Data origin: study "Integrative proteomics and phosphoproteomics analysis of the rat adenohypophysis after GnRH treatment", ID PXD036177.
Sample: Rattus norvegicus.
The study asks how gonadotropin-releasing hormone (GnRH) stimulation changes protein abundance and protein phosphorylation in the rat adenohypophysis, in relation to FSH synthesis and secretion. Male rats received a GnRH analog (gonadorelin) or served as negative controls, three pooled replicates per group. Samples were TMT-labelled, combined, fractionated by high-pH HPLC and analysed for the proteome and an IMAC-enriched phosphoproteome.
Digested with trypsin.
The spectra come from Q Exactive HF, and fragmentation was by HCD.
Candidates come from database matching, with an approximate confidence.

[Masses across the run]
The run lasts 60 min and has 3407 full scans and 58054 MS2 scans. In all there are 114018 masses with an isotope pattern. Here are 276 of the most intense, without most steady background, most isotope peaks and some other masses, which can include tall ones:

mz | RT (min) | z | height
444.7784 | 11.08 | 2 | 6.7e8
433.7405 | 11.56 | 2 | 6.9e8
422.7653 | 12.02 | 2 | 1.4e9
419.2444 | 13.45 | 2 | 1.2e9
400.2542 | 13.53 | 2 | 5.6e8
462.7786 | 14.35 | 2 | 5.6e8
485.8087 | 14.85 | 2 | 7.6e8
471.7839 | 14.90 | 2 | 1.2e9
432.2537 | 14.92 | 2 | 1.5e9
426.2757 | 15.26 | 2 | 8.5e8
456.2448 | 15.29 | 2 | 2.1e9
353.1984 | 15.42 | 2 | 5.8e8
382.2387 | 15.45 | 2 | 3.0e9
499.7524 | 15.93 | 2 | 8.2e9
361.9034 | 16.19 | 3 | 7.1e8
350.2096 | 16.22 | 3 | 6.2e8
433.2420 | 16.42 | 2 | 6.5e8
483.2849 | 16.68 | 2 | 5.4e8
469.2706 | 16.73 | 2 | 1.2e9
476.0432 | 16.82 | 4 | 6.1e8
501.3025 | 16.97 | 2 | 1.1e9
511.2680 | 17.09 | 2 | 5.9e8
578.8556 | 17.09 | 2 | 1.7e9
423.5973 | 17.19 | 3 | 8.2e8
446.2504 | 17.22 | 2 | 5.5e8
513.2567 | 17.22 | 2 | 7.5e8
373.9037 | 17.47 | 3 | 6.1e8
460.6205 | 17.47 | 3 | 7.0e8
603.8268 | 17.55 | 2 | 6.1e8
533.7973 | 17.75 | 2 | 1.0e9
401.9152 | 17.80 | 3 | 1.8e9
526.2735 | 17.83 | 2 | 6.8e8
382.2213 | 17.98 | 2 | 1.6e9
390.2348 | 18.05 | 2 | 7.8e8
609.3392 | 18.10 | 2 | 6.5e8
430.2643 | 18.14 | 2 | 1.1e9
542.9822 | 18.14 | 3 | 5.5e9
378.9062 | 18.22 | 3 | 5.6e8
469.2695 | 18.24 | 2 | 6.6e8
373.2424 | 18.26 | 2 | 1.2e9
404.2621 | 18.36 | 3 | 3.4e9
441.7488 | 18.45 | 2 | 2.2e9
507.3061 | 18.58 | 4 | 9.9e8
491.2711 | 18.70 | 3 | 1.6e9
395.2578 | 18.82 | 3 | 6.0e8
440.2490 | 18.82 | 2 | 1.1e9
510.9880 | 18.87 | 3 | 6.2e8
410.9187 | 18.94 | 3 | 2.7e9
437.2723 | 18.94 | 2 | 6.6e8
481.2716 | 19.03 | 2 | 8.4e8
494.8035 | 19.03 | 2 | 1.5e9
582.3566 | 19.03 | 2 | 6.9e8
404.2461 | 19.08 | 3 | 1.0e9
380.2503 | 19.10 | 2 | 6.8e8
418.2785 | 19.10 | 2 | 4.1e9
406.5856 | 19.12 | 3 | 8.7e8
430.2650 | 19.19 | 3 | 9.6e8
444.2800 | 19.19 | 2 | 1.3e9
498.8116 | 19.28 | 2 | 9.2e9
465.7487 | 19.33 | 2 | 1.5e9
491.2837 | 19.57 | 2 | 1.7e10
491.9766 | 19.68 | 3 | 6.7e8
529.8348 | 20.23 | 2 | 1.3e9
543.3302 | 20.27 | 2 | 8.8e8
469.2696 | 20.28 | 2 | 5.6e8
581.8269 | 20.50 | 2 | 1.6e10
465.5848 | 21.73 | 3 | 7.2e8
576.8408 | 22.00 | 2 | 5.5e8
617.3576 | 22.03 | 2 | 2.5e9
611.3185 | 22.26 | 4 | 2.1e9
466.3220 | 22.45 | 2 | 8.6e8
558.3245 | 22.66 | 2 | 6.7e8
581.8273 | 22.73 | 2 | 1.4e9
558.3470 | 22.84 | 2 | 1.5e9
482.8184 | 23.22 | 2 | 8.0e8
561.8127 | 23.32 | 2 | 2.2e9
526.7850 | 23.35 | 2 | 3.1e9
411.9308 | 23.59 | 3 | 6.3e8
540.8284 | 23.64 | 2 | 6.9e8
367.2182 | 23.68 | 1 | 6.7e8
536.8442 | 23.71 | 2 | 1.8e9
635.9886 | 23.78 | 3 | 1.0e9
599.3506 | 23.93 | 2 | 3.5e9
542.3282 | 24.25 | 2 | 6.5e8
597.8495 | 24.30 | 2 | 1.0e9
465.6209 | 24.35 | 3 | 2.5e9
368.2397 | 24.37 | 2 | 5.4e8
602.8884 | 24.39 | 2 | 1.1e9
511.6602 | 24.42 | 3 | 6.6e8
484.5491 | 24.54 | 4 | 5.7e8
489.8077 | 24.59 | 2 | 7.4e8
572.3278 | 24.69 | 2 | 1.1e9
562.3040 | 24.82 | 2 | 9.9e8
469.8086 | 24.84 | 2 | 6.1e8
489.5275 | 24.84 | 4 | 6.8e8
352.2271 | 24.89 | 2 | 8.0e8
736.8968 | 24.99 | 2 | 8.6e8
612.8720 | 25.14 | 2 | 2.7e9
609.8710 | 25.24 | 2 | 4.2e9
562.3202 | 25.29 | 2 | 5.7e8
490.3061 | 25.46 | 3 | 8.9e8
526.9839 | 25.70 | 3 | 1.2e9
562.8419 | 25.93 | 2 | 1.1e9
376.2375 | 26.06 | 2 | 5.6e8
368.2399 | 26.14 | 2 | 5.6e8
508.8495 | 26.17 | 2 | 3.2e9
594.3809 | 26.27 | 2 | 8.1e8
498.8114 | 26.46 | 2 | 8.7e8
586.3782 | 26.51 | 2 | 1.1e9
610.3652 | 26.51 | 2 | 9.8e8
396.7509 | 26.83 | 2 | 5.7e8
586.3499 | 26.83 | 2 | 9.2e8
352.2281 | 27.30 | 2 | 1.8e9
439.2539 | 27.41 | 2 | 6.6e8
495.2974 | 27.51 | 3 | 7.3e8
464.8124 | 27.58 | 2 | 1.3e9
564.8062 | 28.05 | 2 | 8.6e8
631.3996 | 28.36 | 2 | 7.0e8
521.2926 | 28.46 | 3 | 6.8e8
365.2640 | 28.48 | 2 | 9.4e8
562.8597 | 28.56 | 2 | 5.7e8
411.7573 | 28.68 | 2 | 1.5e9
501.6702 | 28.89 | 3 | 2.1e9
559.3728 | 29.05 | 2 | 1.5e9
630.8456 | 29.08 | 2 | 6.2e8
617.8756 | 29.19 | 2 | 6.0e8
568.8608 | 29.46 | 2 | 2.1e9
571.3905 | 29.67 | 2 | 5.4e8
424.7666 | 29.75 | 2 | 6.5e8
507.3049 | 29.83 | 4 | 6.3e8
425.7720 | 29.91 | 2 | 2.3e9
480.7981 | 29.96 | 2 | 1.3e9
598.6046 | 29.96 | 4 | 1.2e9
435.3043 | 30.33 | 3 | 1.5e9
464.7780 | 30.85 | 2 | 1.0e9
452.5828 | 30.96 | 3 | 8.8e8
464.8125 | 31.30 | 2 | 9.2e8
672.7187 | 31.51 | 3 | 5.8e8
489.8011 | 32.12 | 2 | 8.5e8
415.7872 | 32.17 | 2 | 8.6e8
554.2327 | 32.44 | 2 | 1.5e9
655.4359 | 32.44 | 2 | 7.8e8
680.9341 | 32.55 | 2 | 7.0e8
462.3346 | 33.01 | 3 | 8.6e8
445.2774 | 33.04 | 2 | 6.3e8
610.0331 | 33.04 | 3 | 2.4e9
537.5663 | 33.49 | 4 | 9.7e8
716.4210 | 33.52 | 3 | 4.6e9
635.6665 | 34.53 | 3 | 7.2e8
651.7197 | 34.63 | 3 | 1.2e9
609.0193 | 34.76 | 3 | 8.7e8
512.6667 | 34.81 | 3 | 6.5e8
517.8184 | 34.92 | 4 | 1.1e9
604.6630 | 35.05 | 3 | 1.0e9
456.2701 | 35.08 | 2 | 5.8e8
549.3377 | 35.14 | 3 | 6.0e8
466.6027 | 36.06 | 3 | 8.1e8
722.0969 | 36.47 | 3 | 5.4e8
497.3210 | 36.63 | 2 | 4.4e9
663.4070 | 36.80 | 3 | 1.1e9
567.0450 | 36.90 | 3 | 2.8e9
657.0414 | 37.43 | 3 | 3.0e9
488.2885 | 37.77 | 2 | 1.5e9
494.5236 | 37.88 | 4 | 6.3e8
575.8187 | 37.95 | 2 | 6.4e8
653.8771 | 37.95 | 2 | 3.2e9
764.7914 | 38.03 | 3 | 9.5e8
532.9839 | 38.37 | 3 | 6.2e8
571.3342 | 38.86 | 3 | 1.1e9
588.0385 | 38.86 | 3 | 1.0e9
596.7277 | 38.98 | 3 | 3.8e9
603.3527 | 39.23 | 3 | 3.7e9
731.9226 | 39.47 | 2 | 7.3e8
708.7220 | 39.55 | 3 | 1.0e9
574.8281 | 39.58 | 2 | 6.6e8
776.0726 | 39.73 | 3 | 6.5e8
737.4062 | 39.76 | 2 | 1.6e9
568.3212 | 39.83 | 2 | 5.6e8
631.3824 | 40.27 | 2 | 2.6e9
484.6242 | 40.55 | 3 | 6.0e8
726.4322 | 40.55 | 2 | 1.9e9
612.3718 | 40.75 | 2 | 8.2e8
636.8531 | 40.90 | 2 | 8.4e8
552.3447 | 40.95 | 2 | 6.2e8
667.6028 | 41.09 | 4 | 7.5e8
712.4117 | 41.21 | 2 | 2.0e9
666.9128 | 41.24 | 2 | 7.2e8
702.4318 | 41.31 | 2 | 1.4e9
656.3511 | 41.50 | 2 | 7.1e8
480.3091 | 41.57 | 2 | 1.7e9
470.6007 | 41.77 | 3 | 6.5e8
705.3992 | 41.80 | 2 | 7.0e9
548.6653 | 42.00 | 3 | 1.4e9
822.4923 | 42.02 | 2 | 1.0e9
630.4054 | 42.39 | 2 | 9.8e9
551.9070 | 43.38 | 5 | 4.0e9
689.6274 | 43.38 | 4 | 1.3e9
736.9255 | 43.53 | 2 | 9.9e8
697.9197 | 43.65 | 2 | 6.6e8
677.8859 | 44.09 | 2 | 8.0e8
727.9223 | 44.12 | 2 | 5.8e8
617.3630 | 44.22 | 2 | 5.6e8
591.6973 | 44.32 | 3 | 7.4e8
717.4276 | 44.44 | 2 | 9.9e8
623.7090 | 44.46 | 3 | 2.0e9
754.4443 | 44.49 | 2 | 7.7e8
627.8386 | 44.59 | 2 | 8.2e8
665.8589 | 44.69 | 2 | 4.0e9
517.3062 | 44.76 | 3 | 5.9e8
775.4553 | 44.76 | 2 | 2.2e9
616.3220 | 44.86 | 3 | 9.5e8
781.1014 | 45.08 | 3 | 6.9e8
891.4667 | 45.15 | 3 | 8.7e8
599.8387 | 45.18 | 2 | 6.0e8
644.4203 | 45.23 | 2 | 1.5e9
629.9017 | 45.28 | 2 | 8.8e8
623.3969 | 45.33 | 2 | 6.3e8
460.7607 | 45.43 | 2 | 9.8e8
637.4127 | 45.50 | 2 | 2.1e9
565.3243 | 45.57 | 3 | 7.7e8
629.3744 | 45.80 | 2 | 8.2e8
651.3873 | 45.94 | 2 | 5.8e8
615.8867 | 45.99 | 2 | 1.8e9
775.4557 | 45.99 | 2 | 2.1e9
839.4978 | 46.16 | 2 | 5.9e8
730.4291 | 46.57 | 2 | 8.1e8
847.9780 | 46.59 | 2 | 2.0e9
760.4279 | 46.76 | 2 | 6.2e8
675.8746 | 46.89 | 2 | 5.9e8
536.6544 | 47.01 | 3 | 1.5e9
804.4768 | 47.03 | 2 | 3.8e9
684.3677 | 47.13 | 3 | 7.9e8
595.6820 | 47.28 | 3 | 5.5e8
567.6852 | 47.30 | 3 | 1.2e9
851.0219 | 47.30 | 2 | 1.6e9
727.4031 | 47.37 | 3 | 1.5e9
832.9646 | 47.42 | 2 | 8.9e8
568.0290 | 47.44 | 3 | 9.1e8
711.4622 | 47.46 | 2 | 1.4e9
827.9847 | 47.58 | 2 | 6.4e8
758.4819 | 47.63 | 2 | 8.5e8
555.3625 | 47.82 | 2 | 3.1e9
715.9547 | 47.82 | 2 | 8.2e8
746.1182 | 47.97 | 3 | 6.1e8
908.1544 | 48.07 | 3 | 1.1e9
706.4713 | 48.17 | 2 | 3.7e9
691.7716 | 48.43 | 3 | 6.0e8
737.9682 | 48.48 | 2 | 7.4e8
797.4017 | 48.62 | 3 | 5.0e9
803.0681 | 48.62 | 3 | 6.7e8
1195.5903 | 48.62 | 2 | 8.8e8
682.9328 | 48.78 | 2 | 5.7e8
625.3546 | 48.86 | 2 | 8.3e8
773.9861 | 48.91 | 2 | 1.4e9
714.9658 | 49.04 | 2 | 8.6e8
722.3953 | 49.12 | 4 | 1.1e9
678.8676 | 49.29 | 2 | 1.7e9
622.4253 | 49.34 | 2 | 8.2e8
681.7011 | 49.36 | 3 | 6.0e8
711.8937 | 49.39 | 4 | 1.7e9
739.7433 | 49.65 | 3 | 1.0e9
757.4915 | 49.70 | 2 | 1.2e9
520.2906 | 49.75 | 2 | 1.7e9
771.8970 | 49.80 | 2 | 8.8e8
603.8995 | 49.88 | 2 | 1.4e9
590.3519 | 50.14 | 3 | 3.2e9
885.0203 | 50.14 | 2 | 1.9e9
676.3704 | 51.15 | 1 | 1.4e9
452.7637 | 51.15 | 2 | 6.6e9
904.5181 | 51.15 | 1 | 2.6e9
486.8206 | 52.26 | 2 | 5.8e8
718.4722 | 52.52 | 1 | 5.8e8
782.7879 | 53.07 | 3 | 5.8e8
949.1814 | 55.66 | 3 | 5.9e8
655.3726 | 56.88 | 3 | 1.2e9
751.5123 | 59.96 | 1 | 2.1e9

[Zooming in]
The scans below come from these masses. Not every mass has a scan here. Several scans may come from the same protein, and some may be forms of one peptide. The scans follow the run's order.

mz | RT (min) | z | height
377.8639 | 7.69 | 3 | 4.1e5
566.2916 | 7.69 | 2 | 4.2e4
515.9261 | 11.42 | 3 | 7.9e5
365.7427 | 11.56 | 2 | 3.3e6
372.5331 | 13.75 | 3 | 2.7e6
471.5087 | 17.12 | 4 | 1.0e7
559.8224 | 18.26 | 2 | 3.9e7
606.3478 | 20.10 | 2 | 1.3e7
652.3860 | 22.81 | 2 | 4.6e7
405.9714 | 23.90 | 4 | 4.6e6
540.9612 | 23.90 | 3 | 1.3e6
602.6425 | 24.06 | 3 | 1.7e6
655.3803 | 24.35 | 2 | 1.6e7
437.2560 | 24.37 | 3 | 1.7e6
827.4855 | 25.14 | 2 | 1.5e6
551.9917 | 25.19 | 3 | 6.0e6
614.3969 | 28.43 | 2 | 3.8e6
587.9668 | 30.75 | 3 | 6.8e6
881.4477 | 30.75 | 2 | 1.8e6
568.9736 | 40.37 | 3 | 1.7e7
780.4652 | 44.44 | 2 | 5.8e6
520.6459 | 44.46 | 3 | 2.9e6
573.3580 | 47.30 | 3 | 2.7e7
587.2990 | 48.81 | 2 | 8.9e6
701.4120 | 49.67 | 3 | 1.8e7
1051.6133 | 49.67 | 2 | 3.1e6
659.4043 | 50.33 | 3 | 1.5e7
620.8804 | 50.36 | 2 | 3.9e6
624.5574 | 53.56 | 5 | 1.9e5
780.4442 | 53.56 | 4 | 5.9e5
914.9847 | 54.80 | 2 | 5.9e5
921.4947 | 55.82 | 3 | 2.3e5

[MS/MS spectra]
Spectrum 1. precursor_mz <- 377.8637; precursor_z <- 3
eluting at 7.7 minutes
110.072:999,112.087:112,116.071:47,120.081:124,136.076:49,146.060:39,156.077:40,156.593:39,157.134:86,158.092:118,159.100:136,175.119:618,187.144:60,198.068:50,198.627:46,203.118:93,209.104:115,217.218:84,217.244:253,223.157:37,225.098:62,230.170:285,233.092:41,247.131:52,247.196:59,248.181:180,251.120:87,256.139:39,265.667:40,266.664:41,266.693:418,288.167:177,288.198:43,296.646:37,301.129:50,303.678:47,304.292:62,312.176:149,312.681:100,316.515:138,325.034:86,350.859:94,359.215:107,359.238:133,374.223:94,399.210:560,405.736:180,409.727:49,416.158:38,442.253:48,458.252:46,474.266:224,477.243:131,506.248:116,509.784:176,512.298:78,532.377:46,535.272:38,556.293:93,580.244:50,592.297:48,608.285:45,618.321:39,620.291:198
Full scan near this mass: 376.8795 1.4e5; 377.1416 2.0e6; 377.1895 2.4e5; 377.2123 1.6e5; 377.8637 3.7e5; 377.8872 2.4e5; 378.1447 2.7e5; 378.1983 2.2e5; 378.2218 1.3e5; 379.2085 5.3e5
Assignment: (tmt)-EM(ox)NLSHR
Probability correct: 99%
Source protein: DEAH-box helicase 37 (Dhx37, A0ABK0LZ73)
Peaks accounted for: H immonium (110.072), R-NH3 immonium (112.087), y2^2+ (156.593), y1-NH3 (158.092), y1 (175.119), intact tag (230.170), y2 (312.176), b1 (359.215), y3 (399.210), b2-CH4SO (442.253), b2 (506.248), y4 (512.298), b3-CH4SO (556.293), a3 (592.297), b3 (620.291)

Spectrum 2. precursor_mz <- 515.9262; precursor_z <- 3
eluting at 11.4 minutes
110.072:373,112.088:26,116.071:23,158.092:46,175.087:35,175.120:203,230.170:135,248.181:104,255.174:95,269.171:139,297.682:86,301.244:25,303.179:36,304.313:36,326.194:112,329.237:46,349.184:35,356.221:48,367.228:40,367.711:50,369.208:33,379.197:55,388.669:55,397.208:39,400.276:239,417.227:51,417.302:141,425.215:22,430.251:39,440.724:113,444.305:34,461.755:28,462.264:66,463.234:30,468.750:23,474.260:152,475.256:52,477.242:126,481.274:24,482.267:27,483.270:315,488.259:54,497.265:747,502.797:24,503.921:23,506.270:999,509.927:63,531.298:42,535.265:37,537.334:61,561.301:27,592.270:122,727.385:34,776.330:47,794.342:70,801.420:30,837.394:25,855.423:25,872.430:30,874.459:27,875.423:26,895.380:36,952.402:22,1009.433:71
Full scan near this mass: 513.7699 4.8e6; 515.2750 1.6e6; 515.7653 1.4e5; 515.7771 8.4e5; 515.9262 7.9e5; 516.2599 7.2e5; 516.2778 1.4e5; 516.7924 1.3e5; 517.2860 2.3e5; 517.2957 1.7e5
Assignment: (tmt)-VAHGGTW(ox)DQSSR
Probability correct: 90%
Source protein: Aldehyde dehydrogenase, dimeric NADP-preferring (Aldh3a1, P11883)
Peaks accounted for: H immonium (110.072), R-NH3 immonium (112.088), y1-NH3 (158.092), y1 (175.120), intact tag (230.170), b3^2+ (269.171), b4^2+ (297.682), a1 (301.244), b5^2+ (326.194), b1 (329.237), y3 (349.184), b6-H2O^2+ (367.711), y6-H2O^2+ (388.669), b2 (400.276), b7-H2O^2+ (468.750), y4 (477.242), p-H2O^3+ (509.927), b8^2+ (535.265), b3 (537.334), y5 (592.270), y6-H2O (776.330), y6 (794.342), y7 (895.380), y8 (952.402), y9 (1009.433)

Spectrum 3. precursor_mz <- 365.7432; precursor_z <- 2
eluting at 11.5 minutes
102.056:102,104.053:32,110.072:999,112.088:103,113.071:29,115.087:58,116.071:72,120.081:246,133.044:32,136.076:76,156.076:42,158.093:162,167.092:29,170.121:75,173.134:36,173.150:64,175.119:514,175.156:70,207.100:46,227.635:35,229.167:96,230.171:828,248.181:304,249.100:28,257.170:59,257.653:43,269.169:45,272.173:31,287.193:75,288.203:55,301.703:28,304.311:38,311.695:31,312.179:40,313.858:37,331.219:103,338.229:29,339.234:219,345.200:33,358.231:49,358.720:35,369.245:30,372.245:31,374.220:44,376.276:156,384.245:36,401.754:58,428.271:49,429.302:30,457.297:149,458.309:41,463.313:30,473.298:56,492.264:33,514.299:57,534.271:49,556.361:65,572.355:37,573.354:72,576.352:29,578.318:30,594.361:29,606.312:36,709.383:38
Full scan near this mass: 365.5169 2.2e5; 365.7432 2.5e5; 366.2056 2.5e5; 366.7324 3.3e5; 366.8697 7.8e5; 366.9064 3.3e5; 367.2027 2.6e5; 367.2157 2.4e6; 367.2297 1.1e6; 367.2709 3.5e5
Assignment: unidentified

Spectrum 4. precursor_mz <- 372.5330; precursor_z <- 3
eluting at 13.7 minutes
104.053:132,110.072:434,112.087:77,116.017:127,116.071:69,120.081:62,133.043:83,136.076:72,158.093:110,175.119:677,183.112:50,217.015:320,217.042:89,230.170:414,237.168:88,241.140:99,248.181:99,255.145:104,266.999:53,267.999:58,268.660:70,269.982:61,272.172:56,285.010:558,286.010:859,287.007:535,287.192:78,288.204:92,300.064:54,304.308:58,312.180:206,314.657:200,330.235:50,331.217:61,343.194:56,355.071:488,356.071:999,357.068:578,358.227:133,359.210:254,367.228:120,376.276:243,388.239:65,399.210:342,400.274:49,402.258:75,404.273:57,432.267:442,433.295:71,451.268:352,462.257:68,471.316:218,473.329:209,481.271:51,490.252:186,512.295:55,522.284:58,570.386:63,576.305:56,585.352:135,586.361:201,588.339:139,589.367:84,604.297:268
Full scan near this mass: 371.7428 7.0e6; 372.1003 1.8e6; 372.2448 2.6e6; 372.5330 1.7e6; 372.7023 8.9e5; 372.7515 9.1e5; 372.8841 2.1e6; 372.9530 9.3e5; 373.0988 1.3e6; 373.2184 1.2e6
Relative to scan 1, the neutral mass is about 15.99 Da lighter. The peaks in common include scan 1's b1, y1, y2, y3 and y4. Shifted by that mass: scan 1's b2 to 490.252, b3 to 604.297.
Assignment: (tmt)-EMNLSHR
Probability correct: 99%
Source protein: DEAH-box helicase 37 (Dhx37, A0ABK0LZ73)
Peaks accounted for: M immonium (104.053), H immonium (110.072), R-NH3 immonium (112.087), y1-NH3 (158.093), y1 (175.119), intact tag (230.170), y2 (312.180), a1 (331.217), b1 (359.210), y3 (399.210), a2 (462.257), b2 (490.252), y4 (512.295), a3 (576.305), b3 (604.297)

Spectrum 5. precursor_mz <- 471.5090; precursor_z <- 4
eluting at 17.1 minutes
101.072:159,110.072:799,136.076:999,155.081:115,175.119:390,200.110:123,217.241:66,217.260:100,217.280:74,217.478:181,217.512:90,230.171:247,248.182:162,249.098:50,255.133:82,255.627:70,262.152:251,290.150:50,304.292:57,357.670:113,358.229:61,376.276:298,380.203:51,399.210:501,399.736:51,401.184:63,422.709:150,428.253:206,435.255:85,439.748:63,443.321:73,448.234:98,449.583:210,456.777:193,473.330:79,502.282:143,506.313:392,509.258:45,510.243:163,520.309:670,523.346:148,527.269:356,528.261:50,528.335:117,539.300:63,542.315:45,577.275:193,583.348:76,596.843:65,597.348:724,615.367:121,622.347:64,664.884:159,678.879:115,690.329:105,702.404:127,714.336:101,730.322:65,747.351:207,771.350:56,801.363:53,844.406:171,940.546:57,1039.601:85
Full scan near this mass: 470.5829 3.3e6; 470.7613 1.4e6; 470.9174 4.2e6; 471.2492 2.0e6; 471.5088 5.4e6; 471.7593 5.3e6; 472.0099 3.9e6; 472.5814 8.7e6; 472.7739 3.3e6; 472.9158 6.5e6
Assignment: (tmt)-VSRPEAAVPGYQHSR
Probability correct: 99%
Source protein: Ubiquitin carboxyl-terminal hydrolase 19 (Usp19, Q6J1Y9)
Peaks accounted for: Q immonium (101.072), H immonium (110.072), Y immonium (136.076), internal PG (155.081), y1 (175.119), y3^2+ (200.110), intact tag (230.171), y4-H2O^2+ (255.133), y4-NH3^2+ (255.627), y2 (262.152), y3 (399.210), b5^2+ (399.736), y7^2+ (422.709), b6^2+ (435.255), y4-H2O (509.258), y4-NH3 (510.243), b8^2+ (520.309), y4 (527.269), b10^2+ (597.348), b11^2+ (678.879), y5 (690.329), y6-NH3 (730.322), y6 (747.351), y7 (844.406), b7 (940.546), b8 (1039.601)

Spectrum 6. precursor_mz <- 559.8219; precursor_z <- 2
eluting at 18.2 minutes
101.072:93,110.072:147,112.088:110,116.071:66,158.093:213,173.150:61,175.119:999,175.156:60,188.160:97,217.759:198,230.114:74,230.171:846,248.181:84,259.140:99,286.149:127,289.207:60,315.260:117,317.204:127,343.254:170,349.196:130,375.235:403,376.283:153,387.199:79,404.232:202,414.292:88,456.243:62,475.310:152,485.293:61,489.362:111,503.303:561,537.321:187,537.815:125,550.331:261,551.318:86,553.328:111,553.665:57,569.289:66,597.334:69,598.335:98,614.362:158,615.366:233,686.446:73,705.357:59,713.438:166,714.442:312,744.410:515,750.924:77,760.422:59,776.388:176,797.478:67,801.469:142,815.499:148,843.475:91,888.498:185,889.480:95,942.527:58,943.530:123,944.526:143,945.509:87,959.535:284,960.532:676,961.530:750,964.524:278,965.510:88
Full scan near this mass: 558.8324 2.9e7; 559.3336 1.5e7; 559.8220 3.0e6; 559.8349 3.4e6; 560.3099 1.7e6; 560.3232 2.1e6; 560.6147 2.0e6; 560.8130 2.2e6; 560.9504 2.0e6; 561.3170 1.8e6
Assignment: (tmt)-LATGGDVTR
Probability correct: 98%
Source protein: STE20/SPS1-related proline-alanine-rich protein kinase (Stk39, O88506)
Peaks accounted for: R-NH3 immonium (112.088), y1-NH3 (158.093), y1 (175.119), internal ATG (230.114), intact tag (230.171), y2-NH3 (259.140), a1 (315.260), b1 (343.254), y3 (375.235), b2 (414.292), y7 (705.357), b6 (744.410), y8 (776.388), b7 (843.475), b8 (944.526)

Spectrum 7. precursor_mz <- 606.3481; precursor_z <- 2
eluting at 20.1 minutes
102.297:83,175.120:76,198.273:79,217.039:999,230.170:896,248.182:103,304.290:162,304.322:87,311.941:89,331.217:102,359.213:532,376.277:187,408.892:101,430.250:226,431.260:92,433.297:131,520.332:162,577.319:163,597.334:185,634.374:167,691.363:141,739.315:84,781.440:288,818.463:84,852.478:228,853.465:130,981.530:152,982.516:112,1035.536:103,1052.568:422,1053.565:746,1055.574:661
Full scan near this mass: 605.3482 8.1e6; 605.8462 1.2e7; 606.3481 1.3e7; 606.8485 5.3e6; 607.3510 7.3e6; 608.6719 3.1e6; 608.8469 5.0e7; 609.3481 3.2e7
Assignment: (tmt)-EAFNSGK(tmt) with an M+1 precursor
Probability correct: 99%
Source protein: Aldehyde dehydrogenase, dimeric NADP-preferring (Aldh3a1, P11883)
Peaks accounted for: intact tag (230.170), a1 (331.217), b1 (359.213), y1 (376.277), b2 (430.250), y2 (433.297), y3 (520.332), b3 (577.319), p-NH3^2+ (597.334), y4 (634.374), b4 (691.363), y5 (781.440), y6 (852.478)

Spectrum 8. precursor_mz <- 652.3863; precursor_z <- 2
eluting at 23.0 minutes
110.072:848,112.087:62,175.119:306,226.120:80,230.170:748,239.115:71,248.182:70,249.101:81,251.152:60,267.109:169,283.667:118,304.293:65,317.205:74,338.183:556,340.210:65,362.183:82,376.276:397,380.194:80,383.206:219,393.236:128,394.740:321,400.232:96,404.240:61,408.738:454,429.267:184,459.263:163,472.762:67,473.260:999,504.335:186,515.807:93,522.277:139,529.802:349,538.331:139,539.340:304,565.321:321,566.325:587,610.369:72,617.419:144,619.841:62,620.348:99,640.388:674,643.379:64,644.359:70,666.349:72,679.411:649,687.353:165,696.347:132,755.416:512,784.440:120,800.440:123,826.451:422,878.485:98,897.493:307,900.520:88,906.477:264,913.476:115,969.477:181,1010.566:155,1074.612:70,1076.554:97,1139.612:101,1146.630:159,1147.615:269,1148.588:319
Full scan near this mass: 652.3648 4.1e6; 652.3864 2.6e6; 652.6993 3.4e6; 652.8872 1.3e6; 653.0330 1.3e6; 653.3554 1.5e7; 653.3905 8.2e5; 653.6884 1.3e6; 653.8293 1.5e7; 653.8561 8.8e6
Assignment: (tmt)-SSPADLQK(tmt)
Probability correct: 90%
Source protein: Sentrin-specific protease 7 (Senp7, D3ZF42)
Peaks accounted for: intact tag (230.170), b1 (317.205), y1 (376.276), y5-H2O^2+ (393.236), b2 (404.240), y2 (504.335), y3 (617.419), p-H2O^2+ (643.379), b5 (687.353), b6 (800.440)
Probable second peptide in the scan: (tmt)-AQHLHQLAADTYK(tmt), charge 3, m/z 652.04; its peaks: b2 (429.267), y2 (539.340), b3 (566.325), y3 (640.388), b4 (679.411), y4 (755.416), y5 (826.451), y6 (897.493)

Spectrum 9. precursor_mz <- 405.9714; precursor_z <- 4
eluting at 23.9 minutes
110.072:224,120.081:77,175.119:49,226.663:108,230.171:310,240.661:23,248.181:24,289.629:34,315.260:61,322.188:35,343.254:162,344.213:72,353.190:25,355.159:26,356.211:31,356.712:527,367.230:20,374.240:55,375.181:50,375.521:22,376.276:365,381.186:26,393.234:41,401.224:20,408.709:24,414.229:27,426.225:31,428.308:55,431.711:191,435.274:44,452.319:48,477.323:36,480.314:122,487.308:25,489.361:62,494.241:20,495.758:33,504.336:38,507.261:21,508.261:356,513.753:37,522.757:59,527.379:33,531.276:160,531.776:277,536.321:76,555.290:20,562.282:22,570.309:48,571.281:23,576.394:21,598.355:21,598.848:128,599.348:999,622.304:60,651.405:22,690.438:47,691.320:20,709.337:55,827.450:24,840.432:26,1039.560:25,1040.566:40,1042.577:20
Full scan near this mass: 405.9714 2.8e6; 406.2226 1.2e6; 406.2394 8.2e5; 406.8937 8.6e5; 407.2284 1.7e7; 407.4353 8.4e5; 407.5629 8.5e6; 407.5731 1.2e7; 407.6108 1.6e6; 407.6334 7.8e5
Assignment: (tmt)-LHPGC(cam)GPHTIFR
Probability correct: 99%
Source protein: Ubiquitin carboxyl-terminal hydrolase 19 (Usp19, Q6J1Y9)
Peaks accounted for: H immonium (110.072), F immonium (120.081), y1 (175.119), intact tag (230.171), b2^2+ (240.661), a1 (315.260), y2 (322.188), b1 (343.254), y7^2+ (414.229), b6^2+ (426.225), y3 (435.274), a2 (452.319), b2 (480.314), y8^2+ (494.241), y9-H2O^2+ (513.753), y9^2+ (522.757), y4 (536.321), y10-H2O^2+ (562.282), y10^2+ (571.281), y7 (827.450)

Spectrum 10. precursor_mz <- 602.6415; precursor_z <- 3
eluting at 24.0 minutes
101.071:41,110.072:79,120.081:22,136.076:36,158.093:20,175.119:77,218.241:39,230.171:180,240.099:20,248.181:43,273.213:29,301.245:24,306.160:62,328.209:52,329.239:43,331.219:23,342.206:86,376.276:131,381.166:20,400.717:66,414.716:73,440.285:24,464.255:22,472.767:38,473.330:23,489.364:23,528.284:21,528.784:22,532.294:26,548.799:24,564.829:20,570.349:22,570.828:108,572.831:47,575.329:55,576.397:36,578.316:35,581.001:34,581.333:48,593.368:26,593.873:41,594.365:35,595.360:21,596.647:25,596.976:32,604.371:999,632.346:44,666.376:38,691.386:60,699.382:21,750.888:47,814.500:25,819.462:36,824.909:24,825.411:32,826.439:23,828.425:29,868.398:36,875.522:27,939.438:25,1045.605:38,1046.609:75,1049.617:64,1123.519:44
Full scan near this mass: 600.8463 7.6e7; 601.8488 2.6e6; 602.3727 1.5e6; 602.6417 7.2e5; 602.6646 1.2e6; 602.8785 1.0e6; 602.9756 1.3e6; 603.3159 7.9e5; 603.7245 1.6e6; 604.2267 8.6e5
Assignment: (tmt)-RAPEPSAGTFQEMR
Probability correct: 90%
Source protein: Rho guanine nucleotide exchange factor 40 (Arhgef40, A0A8I5ZUE2)
Peaks accounted for: Q immonium (101.071), F immonium (120.081), y1-NH3 (158.093), y1 (175.119), intact tag (230.171), y2 (306.160), b4^2+ (342.206), b2-NH3 (440.285), b9^2+ (548.799), p-H2O^3+ (596.647), b4-NH3 (666.376), b12^2+ (750.888), y7 (868.398), y8 (939.438), y10 (1123.519)

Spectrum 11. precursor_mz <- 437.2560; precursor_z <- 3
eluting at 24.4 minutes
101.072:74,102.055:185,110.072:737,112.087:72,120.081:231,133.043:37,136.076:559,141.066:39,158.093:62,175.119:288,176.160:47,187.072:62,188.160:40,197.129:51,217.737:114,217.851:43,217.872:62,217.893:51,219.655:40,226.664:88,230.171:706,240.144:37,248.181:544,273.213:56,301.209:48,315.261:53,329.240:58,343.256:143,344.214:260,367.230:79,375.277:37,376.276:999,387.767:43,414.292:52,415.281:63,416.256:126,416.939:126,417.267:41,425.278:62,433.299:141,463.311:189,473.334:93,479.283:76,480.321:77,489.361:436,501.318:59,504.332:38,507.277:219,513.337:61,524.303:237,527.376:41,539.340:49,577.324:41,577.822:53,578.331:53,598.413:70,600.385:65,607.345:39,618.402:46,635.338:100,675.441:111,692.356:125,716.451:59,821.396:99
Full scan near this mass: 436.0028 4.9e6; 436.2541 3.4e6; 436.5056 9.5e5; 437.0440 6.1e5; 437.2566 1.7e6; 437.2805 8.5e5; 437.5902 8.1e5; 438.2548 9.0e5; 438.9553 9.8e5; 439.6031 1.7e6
Assignment: (tmt)-NYQGELK(tmt)
Probability correct: 99%
Source protein: Elongation factor G, mitochondrial (Gfm1, Q07803)
Peaks accounted for: Q immonium (101.072), E immonium (102.055), Y immonium (136.076), intact tag (230.171), b1 (344.214), y1 (376.276), a2 (479.283), y2 (489.361), b2 (507.277), a3 (607.345), y3 (618.402), b3 (635.338), b4 (692.356), b5 (821.396)

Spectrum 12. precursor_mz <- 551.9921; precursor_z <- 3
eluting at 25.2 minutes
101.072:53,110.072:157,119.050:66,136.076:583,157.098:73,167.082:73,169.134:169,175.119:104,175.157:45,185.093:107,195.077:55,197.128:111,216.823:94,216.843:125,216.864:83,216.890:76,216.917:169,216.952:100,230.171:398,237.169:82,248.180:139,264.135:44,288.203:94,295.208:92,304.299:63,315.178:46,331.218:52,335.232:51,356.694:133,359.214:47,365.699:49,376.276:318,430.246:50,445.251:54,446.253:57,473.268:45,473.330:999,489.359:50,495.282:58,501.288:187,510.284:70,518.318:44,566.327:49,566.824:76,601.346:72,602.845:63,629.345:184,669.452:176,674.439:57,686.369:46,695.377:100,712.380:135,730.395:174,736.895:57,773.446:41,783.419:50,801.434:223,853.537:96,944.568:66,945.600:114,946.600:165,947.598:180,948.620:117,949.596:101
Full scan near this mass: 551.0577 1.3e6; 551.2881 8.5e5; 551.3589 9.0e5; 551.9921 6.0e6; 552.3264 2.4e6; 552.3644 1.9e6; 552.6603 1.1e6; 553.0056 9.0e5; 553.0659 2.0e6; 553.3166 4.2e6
Assignment: (tmt)-EAAQTAPSPVPK(tmt)
Probability correct: 99%
Source protein: G1/S-specific cyclin-D3 (Ccnd3, P48961)
Peaks accounted for: Q immonium (101.072), intact tag (230.171), y2^2+ (237.169), a1 (331.218), y4^2+ (335.232), b1 (359.214), y1 (376.276), b2 (430.246), y2 (473.330), b3 (501.288), b4 (629.345), y4 (669.452), b5-H2O (712.380), b5 (730.395), b6-H2O (783.419), b6 (801.434), y6 (853.537)

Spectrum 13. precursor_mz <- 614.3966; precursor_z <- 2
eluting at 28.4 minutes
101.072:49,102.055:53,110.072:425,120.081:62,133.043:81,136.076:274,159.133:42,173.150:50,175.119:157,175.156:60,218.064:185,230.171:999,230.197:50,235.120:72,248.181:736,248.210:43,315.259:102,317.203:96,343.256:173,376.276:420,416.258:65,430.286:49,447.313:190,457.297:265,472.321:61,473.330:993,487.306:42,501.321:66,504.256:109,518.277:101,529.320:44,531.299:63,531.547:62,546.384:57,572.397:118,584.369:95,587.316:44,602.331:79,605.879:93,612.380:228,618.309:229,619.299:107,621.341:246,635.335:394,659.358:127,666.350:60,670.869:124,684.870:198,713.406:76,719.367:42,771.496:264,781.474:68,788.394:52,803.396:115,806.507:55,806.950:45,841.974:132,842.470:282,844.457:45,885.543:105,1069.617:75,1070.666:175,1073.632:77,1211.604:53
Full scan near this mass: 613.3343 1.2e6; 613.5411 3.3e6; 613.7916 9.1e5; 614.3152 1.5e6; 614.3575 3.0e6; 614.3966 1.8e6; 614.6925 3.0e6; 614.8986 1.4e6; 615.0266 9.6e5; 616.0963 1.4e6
Assignment: (tmt)-LNPQVAK(tmt)
Probability correct: 95%
Source protein: Nuclear receptor binding SET domain protein 2 (Nsd2, D4A9J4)
Peaks accounted for: Q immonium (101.072), intact tag (230.171), a1 (315.259), b1 (343.256), y1 (376.276), y2-NH3 (430.286), y2 (447.313), b2 (457.297), y3 (546.384), p-NH3^2+ (605.879), y5 (771.496), b5 (781.474), y6 (885.543)

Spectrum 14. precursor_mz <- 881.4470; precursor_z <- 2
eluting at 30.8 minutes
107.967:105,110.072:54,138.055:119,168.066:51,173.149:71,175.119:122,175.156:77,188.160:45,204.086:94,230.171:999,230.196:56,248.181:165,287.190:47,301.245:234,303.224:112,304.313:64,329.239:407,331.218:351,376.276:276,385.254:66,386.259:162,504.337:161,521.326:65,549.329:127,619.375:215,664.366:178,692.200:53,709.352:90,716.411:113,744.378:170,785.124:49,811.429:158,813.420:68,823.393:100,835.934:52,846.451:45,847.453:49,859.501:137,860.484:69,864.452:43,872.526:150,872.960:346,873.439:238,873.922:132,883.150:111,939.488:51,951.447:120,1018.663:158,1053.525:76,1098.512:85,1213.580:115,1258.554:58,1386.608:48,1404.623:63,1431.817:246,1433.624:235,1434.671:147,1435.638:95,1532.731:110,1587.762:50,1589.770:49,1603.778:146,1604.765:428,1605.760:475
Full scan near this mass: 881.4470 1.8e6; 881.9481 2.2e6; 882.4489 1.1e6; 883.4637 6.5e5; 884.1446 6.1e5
Assignment: (tmt)-VGYC(cam)NQFC(cam)QK(tmt)
Probability correct: 99%
Source protein: Ubiquitin carboxyl-terminal hydrolase 19 (Usp19, Q6J1Y9)
Peaks accounted for: intact tag (230.171), a1 (301.245), b1 (329.239), y1 (376.276), b2 (386.259), y2 (504.337), a3 (521.326), b3 (549.329), y3 (664.366), b4 (709.352), y4 (811.429), b5 (823.393), y5 (939.488), b6 (951.447), y6 (1053.525), b7 (1098.512), y7 (1213.580), b8 (1258.554), b9 (1386.608), y9 (1433.624)

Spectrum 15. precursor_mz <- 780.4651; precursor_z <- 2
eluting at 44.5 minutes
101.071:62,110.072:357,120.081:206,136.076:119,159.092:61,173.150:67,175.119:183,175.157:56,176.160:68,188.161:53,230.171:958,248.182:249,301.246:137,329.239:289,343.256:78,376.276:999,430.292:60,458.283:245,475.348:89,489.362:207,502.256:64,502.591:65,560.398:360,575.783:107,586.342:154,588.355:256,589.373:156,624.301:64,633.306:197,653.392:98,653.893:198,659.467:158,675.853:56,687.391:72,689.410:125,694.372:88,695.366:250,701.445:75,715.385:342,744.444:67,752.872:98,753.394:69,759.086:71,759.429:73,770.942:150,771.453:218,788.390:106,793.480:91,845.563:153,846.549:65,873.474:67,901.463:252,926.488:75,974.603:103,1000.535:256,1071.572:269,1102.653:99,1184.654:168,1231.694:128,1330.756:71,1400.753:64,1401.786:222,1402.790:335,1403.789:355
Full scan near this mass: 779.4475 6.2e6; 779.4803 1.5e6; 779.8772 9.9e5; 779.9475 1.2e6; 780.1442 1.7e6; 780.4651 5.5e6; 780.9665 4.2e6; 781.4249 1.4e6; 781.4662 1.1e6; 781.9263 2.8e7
Assignment: (tmt)-VEQEWVAIK(tmt)
Probability correct: 99%
Source protein: Dual specificity tyrosine-phosphorylation-regulated kinase 1A (Dyrk1a, Q63470)
Peaks accounted for: Q immonium (101.071), W immonium (159.092), intact tag (230.171), a1 (301.246), b1 (329.239), y1 (376.276), a2 (430.292), b2 (458.283), y2 (489.362), y3 (560.398), b3 (586.342), y4 (659.467), a4 (687.391), b4 (715.385), p-H2O^2+ (771.453), a5 (873.474), b5 (901.463), b6 (1000.535), b7 (1071.572), y7 (1102.653), b8 (1184.654), y8 (1231.694)

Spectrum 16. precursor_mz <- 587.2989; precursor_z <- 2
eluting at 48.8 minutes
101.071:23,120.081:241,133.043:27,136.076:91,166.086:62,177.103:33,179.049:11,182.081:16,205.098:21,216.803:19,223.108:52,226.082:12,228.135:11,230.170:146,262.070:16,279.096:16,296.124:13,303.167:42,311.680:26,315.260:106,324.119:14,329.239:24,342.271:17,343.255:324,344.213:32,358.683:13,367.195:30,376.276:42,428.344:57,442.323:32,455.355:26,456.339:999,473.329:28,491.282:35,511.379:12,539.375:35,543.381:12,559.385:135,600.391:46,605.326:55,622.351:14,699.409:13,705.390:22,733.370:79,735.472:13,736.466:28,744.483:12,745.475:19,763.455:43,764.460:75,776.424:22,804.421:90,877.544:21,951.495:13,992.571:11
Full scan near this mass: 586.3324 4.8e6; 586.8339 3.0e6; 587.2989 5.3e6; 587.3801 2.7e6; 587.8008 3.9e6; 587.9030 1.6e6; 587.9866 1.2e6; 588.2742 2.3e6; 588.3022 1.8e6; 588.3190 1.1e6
Assignment: (tmt)-NFNQAFGF
Probability correct: 95%
Source protein: 4a-hydroxytetrahydrobiopterin dehydratase (rCG_24178, A6KAP8)
Peaks accounted for: Q immonium (101.071), F immonium (120.081), y1 (166.086), y2-H2O (205.098), y2 (223.108), intact tag (230.170), b1 (344.213), b2 (491.282), b3 (605.326), a5 (776.424), b5 (804.421), b6 (951.495)

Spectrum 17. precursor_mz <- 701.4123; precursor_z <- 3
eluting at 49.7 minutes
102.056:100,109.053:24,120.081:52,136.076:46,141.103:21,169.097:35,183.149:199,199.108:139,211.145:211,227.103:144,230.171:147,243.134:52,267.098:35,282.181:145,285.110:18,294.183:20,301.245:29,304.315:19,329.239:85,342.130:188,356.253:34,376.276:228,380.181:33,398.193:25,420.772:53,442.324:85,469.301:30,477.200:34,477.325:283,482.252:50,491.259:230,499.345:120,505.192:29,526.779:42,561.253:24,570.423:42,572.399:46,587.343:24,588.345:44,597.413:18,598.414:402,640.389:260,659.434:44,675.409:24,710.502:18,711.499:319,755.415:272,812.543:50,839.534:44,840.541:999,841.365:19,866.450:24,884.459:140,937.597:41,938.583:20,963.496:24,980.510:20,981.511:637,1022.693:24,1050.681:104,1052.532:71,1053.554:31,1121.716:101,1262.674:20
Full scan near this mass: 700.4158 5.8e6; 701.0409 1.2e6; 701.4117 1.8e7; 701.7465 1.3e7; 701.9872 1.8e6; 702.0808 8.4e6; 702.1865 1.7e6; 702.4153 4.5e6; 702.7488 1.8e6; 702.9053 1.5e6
Assignment: (tmt)-VIGVLEPLAPEDYTK(tmt)
Probability correct: 99%
Source protein: Elongation factor G, mitochondrial (Gfm1, Q07803)
Peaks accounted for: E immonium (102.056), Y immonium (136.076), internal AP-CO (141.103), internal AP (169.097), internal PL-CO (183.149), internal EP-CO (199.108), internal PL (211.145), internal EP (227.103), intact tag (230.171), internal LE (243.134), internal PLA (282.181), a1 (301.245), b1 (329.239), internal PED (342.130), y1 (376.276), b2 (442.324), y2 (477.325), y6-H2O^2+ (482.252), y6^2+ (491.259), b3 (499.345), internal PEDY (505.192), y7^2+ (526.779), a4 (570.423), b4 (598.414), y3 (640.389), b5 (711.499), y4 (755.415), a6 (812.543), b6 (840.541), y5-H2O (866.450), y5 (884.459), b7 (937.597), y6-H2O (963.496), y6 (981.511), b8 (1050.681), b9 (1121.716), y9 (1262.674)

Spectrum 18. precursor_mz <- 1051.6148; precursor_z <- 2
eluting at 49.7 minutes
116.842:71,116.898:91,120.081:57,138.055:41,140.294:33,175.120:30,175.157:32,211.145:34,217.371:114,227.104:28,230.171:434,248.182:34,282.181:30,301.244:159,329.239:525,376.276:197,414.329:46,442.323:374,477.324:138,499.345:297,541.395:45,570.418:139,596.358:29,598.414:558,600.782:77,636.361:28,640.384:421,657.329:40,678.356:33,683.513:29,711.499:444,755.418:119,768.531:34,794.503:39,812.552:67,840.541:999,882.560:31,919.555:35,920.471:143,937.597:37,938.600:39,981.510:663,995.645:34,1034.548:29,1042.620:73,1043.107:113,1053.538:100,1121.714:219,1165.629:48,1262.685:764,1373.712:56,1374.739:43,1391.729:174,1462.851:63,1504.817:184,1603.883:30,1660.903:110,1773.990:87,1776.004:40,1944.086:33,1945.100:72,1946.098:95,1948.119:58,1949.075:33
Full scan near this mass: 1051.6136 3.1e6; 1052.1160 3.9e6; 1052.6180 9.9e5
The same neutral mass as scan 17, at another charge and at about the same time. The peaks in common include scan 17's b7, b9, y1, y2, y3, y4, y6 and y9.
Assignment: (tmt)-VIGVLEPLAPEDYTK(tmt)
Probability correct: 99%
Source protein: Elongation factor G, mitochondrial (Gfm1, Q07803)
Peaks accounted for: internal PL (211.145), internal EP (227.104), intact tag (230.171), internal PLA (282.181), a1 (301.244), b1 (329.239), y1 (376.276), a2 (414.329), b2 (442.323), y2 (477.324), b3 (499.345), a4 (570.418), b4 (598.414), y3 (640.384), b5 (711.499), y4 (755.418), a6 (812.552), b6 (840.541), b7 (937.597), b7 isotope (938.600), y6 (981.510), p-NH3^2+ (1043.107), b9 (1121.714), y8 (1165.629), y9 (1262.685), y10-H2O (1373.712), y10 (1391.729), b12 (1462.851), y11 (1504.817), y12 (1603.883), y13 (1660.903), y14 (1773.990)

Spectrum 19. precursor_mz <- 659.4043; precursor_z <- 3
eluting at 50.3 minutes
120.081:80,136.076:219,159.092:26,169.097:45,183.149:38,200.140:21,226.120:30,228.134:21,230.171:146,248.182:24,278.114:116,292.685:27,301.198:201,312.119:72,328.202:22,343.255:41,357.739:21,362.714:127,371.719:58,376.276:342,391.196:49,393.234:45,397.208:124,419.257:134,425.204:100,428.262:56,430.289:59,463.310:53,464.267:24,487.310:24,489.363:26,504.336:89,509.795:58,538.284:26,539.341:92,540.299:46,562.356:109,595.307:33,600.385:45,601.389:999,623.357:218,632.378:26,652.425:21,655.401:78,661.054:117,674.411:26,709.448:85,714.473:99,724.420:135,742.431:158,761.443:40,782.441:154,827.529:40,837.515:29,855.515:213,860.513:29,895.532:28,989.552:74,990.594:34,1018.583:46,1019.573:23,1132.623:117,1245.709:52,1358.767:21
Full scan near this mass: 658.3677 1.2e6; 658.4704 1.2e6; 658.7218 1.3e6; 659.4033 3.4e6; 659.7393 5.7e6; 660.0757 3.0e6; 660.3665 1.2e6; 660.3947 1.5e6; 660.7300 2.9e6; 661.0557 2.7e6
Assignment: unassigned

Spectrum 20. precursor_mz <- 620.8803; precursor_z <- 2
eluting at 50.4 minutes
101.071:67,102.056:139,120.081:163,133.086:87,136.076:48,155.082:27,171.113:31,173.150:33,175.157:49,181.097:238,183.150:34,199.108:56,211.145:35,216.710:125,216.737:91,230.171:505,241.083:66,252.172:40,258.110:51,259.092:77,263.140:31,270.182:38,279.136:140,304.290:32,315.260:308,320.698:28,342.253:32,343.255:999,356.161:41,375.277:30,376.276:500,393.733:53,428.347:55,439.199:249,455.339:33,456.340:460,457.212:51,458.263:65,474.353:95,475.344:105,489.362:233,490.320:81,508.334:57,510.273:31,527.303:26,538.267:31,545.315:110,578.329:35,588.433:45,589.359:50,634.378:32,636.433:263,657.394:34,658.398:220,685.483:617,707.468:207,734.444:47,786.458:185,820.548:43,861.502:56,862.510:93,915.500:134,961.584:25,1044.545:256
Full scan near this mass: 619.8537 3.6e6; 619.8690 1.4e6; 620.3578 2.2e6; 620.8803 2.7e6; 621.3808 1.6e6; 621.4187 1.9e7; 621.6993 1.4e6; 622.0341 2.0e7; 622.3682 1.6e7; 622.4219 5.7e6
Assignment: no reliable match

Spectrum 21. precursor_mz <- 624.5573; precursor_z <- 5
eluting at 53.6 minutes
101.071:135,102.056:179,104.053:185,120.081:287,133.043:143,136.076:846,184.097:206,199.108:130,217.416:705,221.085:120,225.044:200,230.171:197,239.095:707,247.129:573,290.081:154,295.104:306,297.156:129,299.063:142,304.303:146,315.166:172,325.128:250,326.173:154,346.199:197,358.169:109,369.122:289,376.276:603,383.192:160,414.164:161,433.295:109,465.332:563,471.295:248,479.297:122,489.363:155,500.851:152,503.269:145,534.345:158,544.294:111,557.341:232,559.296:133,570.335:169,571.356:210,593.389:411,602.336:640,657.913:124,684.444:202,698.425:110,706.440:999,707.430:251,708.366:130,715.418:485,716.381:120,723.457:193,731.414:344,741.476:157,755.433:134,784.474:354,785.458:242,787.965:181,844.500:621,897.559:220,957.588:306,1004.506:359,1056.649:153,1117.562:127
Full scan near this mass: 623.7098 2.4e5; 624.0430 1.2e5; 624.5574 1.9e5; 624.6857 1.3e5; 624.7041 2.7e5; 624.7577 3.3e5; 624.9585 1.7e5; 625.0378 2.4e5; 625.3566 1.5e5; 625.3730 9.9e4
Assignment: (tmt)-DGTVLC(cam)ELINSLYPEGQAPVK(tmt)K(tmt)
Probability correct: 99%
Source protein: Transgelin-2 (Tagln2, Q5XFX0)
Peaks accounted for: Q immonium (101.071), E immonium (102.056), C(cam) immonium (133.043), Y immonium (136.076), intact tag (230.171), internal QAP (297.156), internal INS (315.166), y1 (376.276), y4^2+ (465.332), y9^3+ (471.295), y5^2+ (500.851), b3 (503.269), y7^2+ (593.389), b4 (602.336), y8^2+ (657.913), y9^2+ (706.440), b5 (715.418), y10^2+ (787.965), b7 (1004.506), b8 (1117.562)

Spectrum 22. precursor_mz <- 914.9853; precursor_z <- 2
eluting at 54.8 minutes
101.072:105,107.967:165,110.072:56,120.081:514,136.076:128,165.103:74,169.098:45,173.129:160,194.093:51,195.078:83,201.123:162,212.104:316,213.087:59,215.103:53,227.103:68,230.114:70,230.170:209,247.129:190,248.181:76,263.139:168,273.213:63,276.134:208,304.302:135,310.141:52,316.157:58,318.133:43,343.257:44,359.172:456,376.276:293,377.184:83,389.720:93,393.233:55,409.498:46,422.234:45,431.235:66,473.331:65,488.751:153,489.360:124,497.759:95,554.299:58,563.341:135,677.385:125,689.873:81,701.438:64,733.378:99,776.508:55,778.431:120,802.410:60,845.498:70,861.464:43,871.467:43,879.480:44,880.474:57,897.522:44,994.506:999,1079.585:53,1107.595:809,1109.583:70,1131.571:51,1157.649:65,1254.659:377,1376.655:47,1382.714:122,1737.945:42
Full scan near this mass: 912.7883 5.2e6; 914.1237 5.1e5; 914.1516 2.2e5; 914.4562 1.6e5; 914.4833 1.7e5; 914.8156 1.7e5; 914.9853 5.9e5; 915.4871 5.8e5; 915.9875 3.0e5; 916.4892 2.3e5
Assignment: (tmt)-YGINTTDIFQTVDL
Probability correct: 99%
Source protein: Transgelin-2 (Tagln2, Q5XFX0)
Peaks accounted for: Q immonium (101.072), F immonium (120.081), Y immonium (136.076), internal TV-CO (173.129), internal TV (201.123), internal QT-H2O (212.104), internal VD (215.103), internal QT (230.114), intact tag (230.170), y2 (247.129), internal FQ (276.134), internal TTD (318.133), internal FQT-H2O (359.172), internal FQT (377.184), b1 (393.233), b3 (563.341), b4 (677.385), b5 (778.431), b6-H2O (861.464), b6 (879.480), b7 (994.506), b8 (1107.595), b9 (1254.659), b10 (1382.714)

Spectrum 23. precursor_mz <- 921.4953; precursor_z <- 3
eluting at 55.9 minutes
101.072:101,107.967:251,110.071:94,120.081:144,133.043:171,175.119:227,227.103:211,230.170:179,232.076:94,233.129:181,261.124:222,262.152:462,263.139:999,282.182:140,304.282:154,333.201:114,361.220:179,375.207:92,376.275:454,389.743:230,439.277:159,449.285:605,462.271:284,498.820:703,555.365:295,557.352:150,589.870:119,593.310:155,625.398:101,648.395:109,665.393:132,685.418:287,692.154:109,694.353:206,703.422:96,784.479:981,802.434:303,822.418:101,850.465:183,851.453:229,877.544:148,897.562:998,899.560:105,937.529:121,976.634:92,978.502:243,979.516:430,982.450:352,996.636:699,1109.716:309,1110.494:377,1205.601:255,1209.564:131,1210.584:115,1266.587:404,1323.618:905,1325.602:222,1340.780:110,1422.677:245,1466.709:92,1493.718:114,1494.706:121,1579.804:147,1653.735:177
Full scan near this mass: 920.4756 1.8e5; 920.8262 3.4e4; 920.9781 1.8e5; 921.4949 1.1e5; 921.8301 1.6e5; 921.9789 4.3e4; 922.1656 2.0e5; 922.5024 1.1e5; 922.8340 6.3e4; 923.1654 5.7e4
Assignment: (tmt)-VLDGAVLVLC(cam)AVGGVQC(cam)QTMTVSR
Probability correct: 99%
Source protein: Elongation factor G, mitochondrial (Gfm1, Q07803)
Peaks accounted for: Q immonium (101.072), C(cam) immonium (133.043), y1 (175.119), intact tag (230.170), internal C(cam)A (232.076), y2 (262.152), y3 (361.220), y4 (462.271), b3 (557.352), y5 (593.310), b5 (685.418), y6 (694.353), b6 (784.479), y7 (822.418), b7 (897.562), y8 (982.450), b8 (996.636), b9 (1109.716), y9 (1110.494), y10 (1209.564), y11 (1266.587), y12 (1323.618), b11 (1340.780), y13 (1422.677), y14 (1493.718), y15 (1653.735)

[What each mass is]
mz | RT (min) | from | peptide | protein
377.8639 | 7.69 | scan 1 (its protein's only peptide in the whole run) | (tmt)-EM(ox)NLSHR | Dhx37 (rests on one peptide)
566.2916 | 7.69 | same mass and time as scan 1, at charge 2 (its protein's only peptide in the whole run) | (tmt)-EM(ox)NLSHR | Dhx37 (rests on one peptide)
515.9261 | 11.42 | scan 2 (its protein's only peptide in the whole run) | (tmt)-VAHGGTW(ox)DQSSR | Aldh3a1 (rests on one peptide)
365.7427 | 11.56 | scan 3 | unassigned | -
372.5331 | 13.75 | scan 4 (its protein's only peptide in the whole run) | (tmt)-EMNLSHR | Dhx37 (rests on one peptide)
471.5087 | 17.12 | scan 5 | (tmt)-VSRPEAAVPGYQHSR | Usp19
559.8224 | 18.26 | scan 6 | (tmt)-LATGGDVTR | Stk39
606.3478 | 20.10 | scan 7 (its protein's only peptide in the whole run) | (tmt)-EAFNSGK(tmt) with an M+1 precursor | Aldh3a1 (rests on one peptide)
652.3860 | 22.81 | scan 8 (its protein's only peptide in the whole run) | (tmt)-SSPADLQK(tmt) | Senp7 (rests on one peptide)
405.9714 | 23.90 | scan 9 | (tmt)-LHPGC(cam)GPHTIFR | Usp19
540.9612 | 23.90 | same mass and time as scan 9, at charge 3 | (tmt)-LHPGC(cam)GPHTIFR | Usp19
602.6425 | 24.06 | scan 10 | (tmt)-RAPEPSAGTFQEMR | Arhgef40
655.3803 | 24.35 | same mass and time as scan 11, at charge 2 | (tmt)-NYQGELK(tmt) | Gfm1
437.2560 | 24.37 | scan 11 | (tmt)-NYQGELK(tmt) | Gfm1
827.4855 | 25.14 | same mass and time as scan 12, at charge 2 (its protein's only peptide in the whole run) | (tmt)-EAAQTAPSPVPK(tmt) | Ccnd3 (rests on one peptide)
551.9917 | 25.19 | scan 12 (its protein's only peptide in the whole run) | (tmt)-EAAQTAPSPVPK(tmt) | Ccnd3 (rests on one peptide)
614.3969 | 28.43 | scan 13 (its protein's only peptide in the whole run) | (tmt)-LNPQVAK(tmt) | Nsd2 (rests on one peptide)
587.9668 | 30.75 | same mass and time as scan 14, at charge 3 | (tmt)-VGYC(cam)NQFC(cam)QK(tmt) | Usp19
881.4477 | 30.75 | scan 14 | (tmt)-VGYC(cam)NQFC(cam)QK(tmt) | Usp19
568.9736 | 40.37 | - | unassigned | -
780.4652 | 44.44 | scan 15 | (tmt)-VEQEWVAIK(tmt) | Dyrk1a
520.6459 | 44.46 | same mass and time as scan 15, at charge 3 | (tmt)-VEQEWVAIK(tmt) | Dyrk1a
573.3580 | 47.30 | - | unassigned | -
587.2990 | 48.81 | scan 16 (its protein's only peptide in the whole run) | (tmt)-NFNQAFGF | 4a-hydroxytetrahydrobiopterin dehydratase (A6KAP8) (rests on one peptide)
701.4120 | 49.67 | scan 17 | (tmt)-VIGVLEPLAPEDYTK(tmt) | Gfm1
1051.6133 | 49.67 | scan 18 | (tmt)-VIGVLEPLAPEDYTK(tmt) | Gfm1
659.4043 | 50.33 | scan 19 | unassigned | -
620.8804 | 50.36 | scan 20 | unassigned | -
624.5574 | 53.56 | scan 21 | (tmt)-DGTVLC(cam)ELINSLYPEGQAPVK(tmt)K(tmt) | Tagln2
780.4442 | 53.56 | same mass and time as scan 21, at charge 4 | (tmt)-DGTVLC(cam)ELINSLYPEGQAPVK(tmt)K(tmt) | Tagln2
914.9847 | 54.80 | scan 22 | (tmt)-YGINTTDIFQTVDL | Tagln2
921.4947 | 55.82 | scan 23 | (tmt)-VLDGAVLVLC(cam)AVGGVQC(cam)QTMTVSR | Gfm1

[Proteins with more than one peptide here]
- Scans 2 and 7: 2 peptides of Aldehyde dehydrogenase, dimeric NADP-preferring (Aldh3a1, P11883). These scans cover residues 13-19 and 303-314 of its 453 residues.
- Scans 5, 9 and 14: 3 peptides of Ubiquitin carboxyl-terminal hydrolase 19 (Usp19, Q6J1Y9). These scans cover residues 373-384, 853-862 and 1004-1018 of its 1357 residues.
- Scans 11, 17, 18 and 23: 3 peptides of Elongation factor G, mitochondrial (Gfm1, Q07803). These scans cover residues 138-161, 373-379 and 552-566 of its 751 residues.
- Scans 21 and 22: 2 peptides of Transgelin-2 (Tagln2, Q5XFX0). These scans cover residues 58-79 and 103-116 of its 199 residues.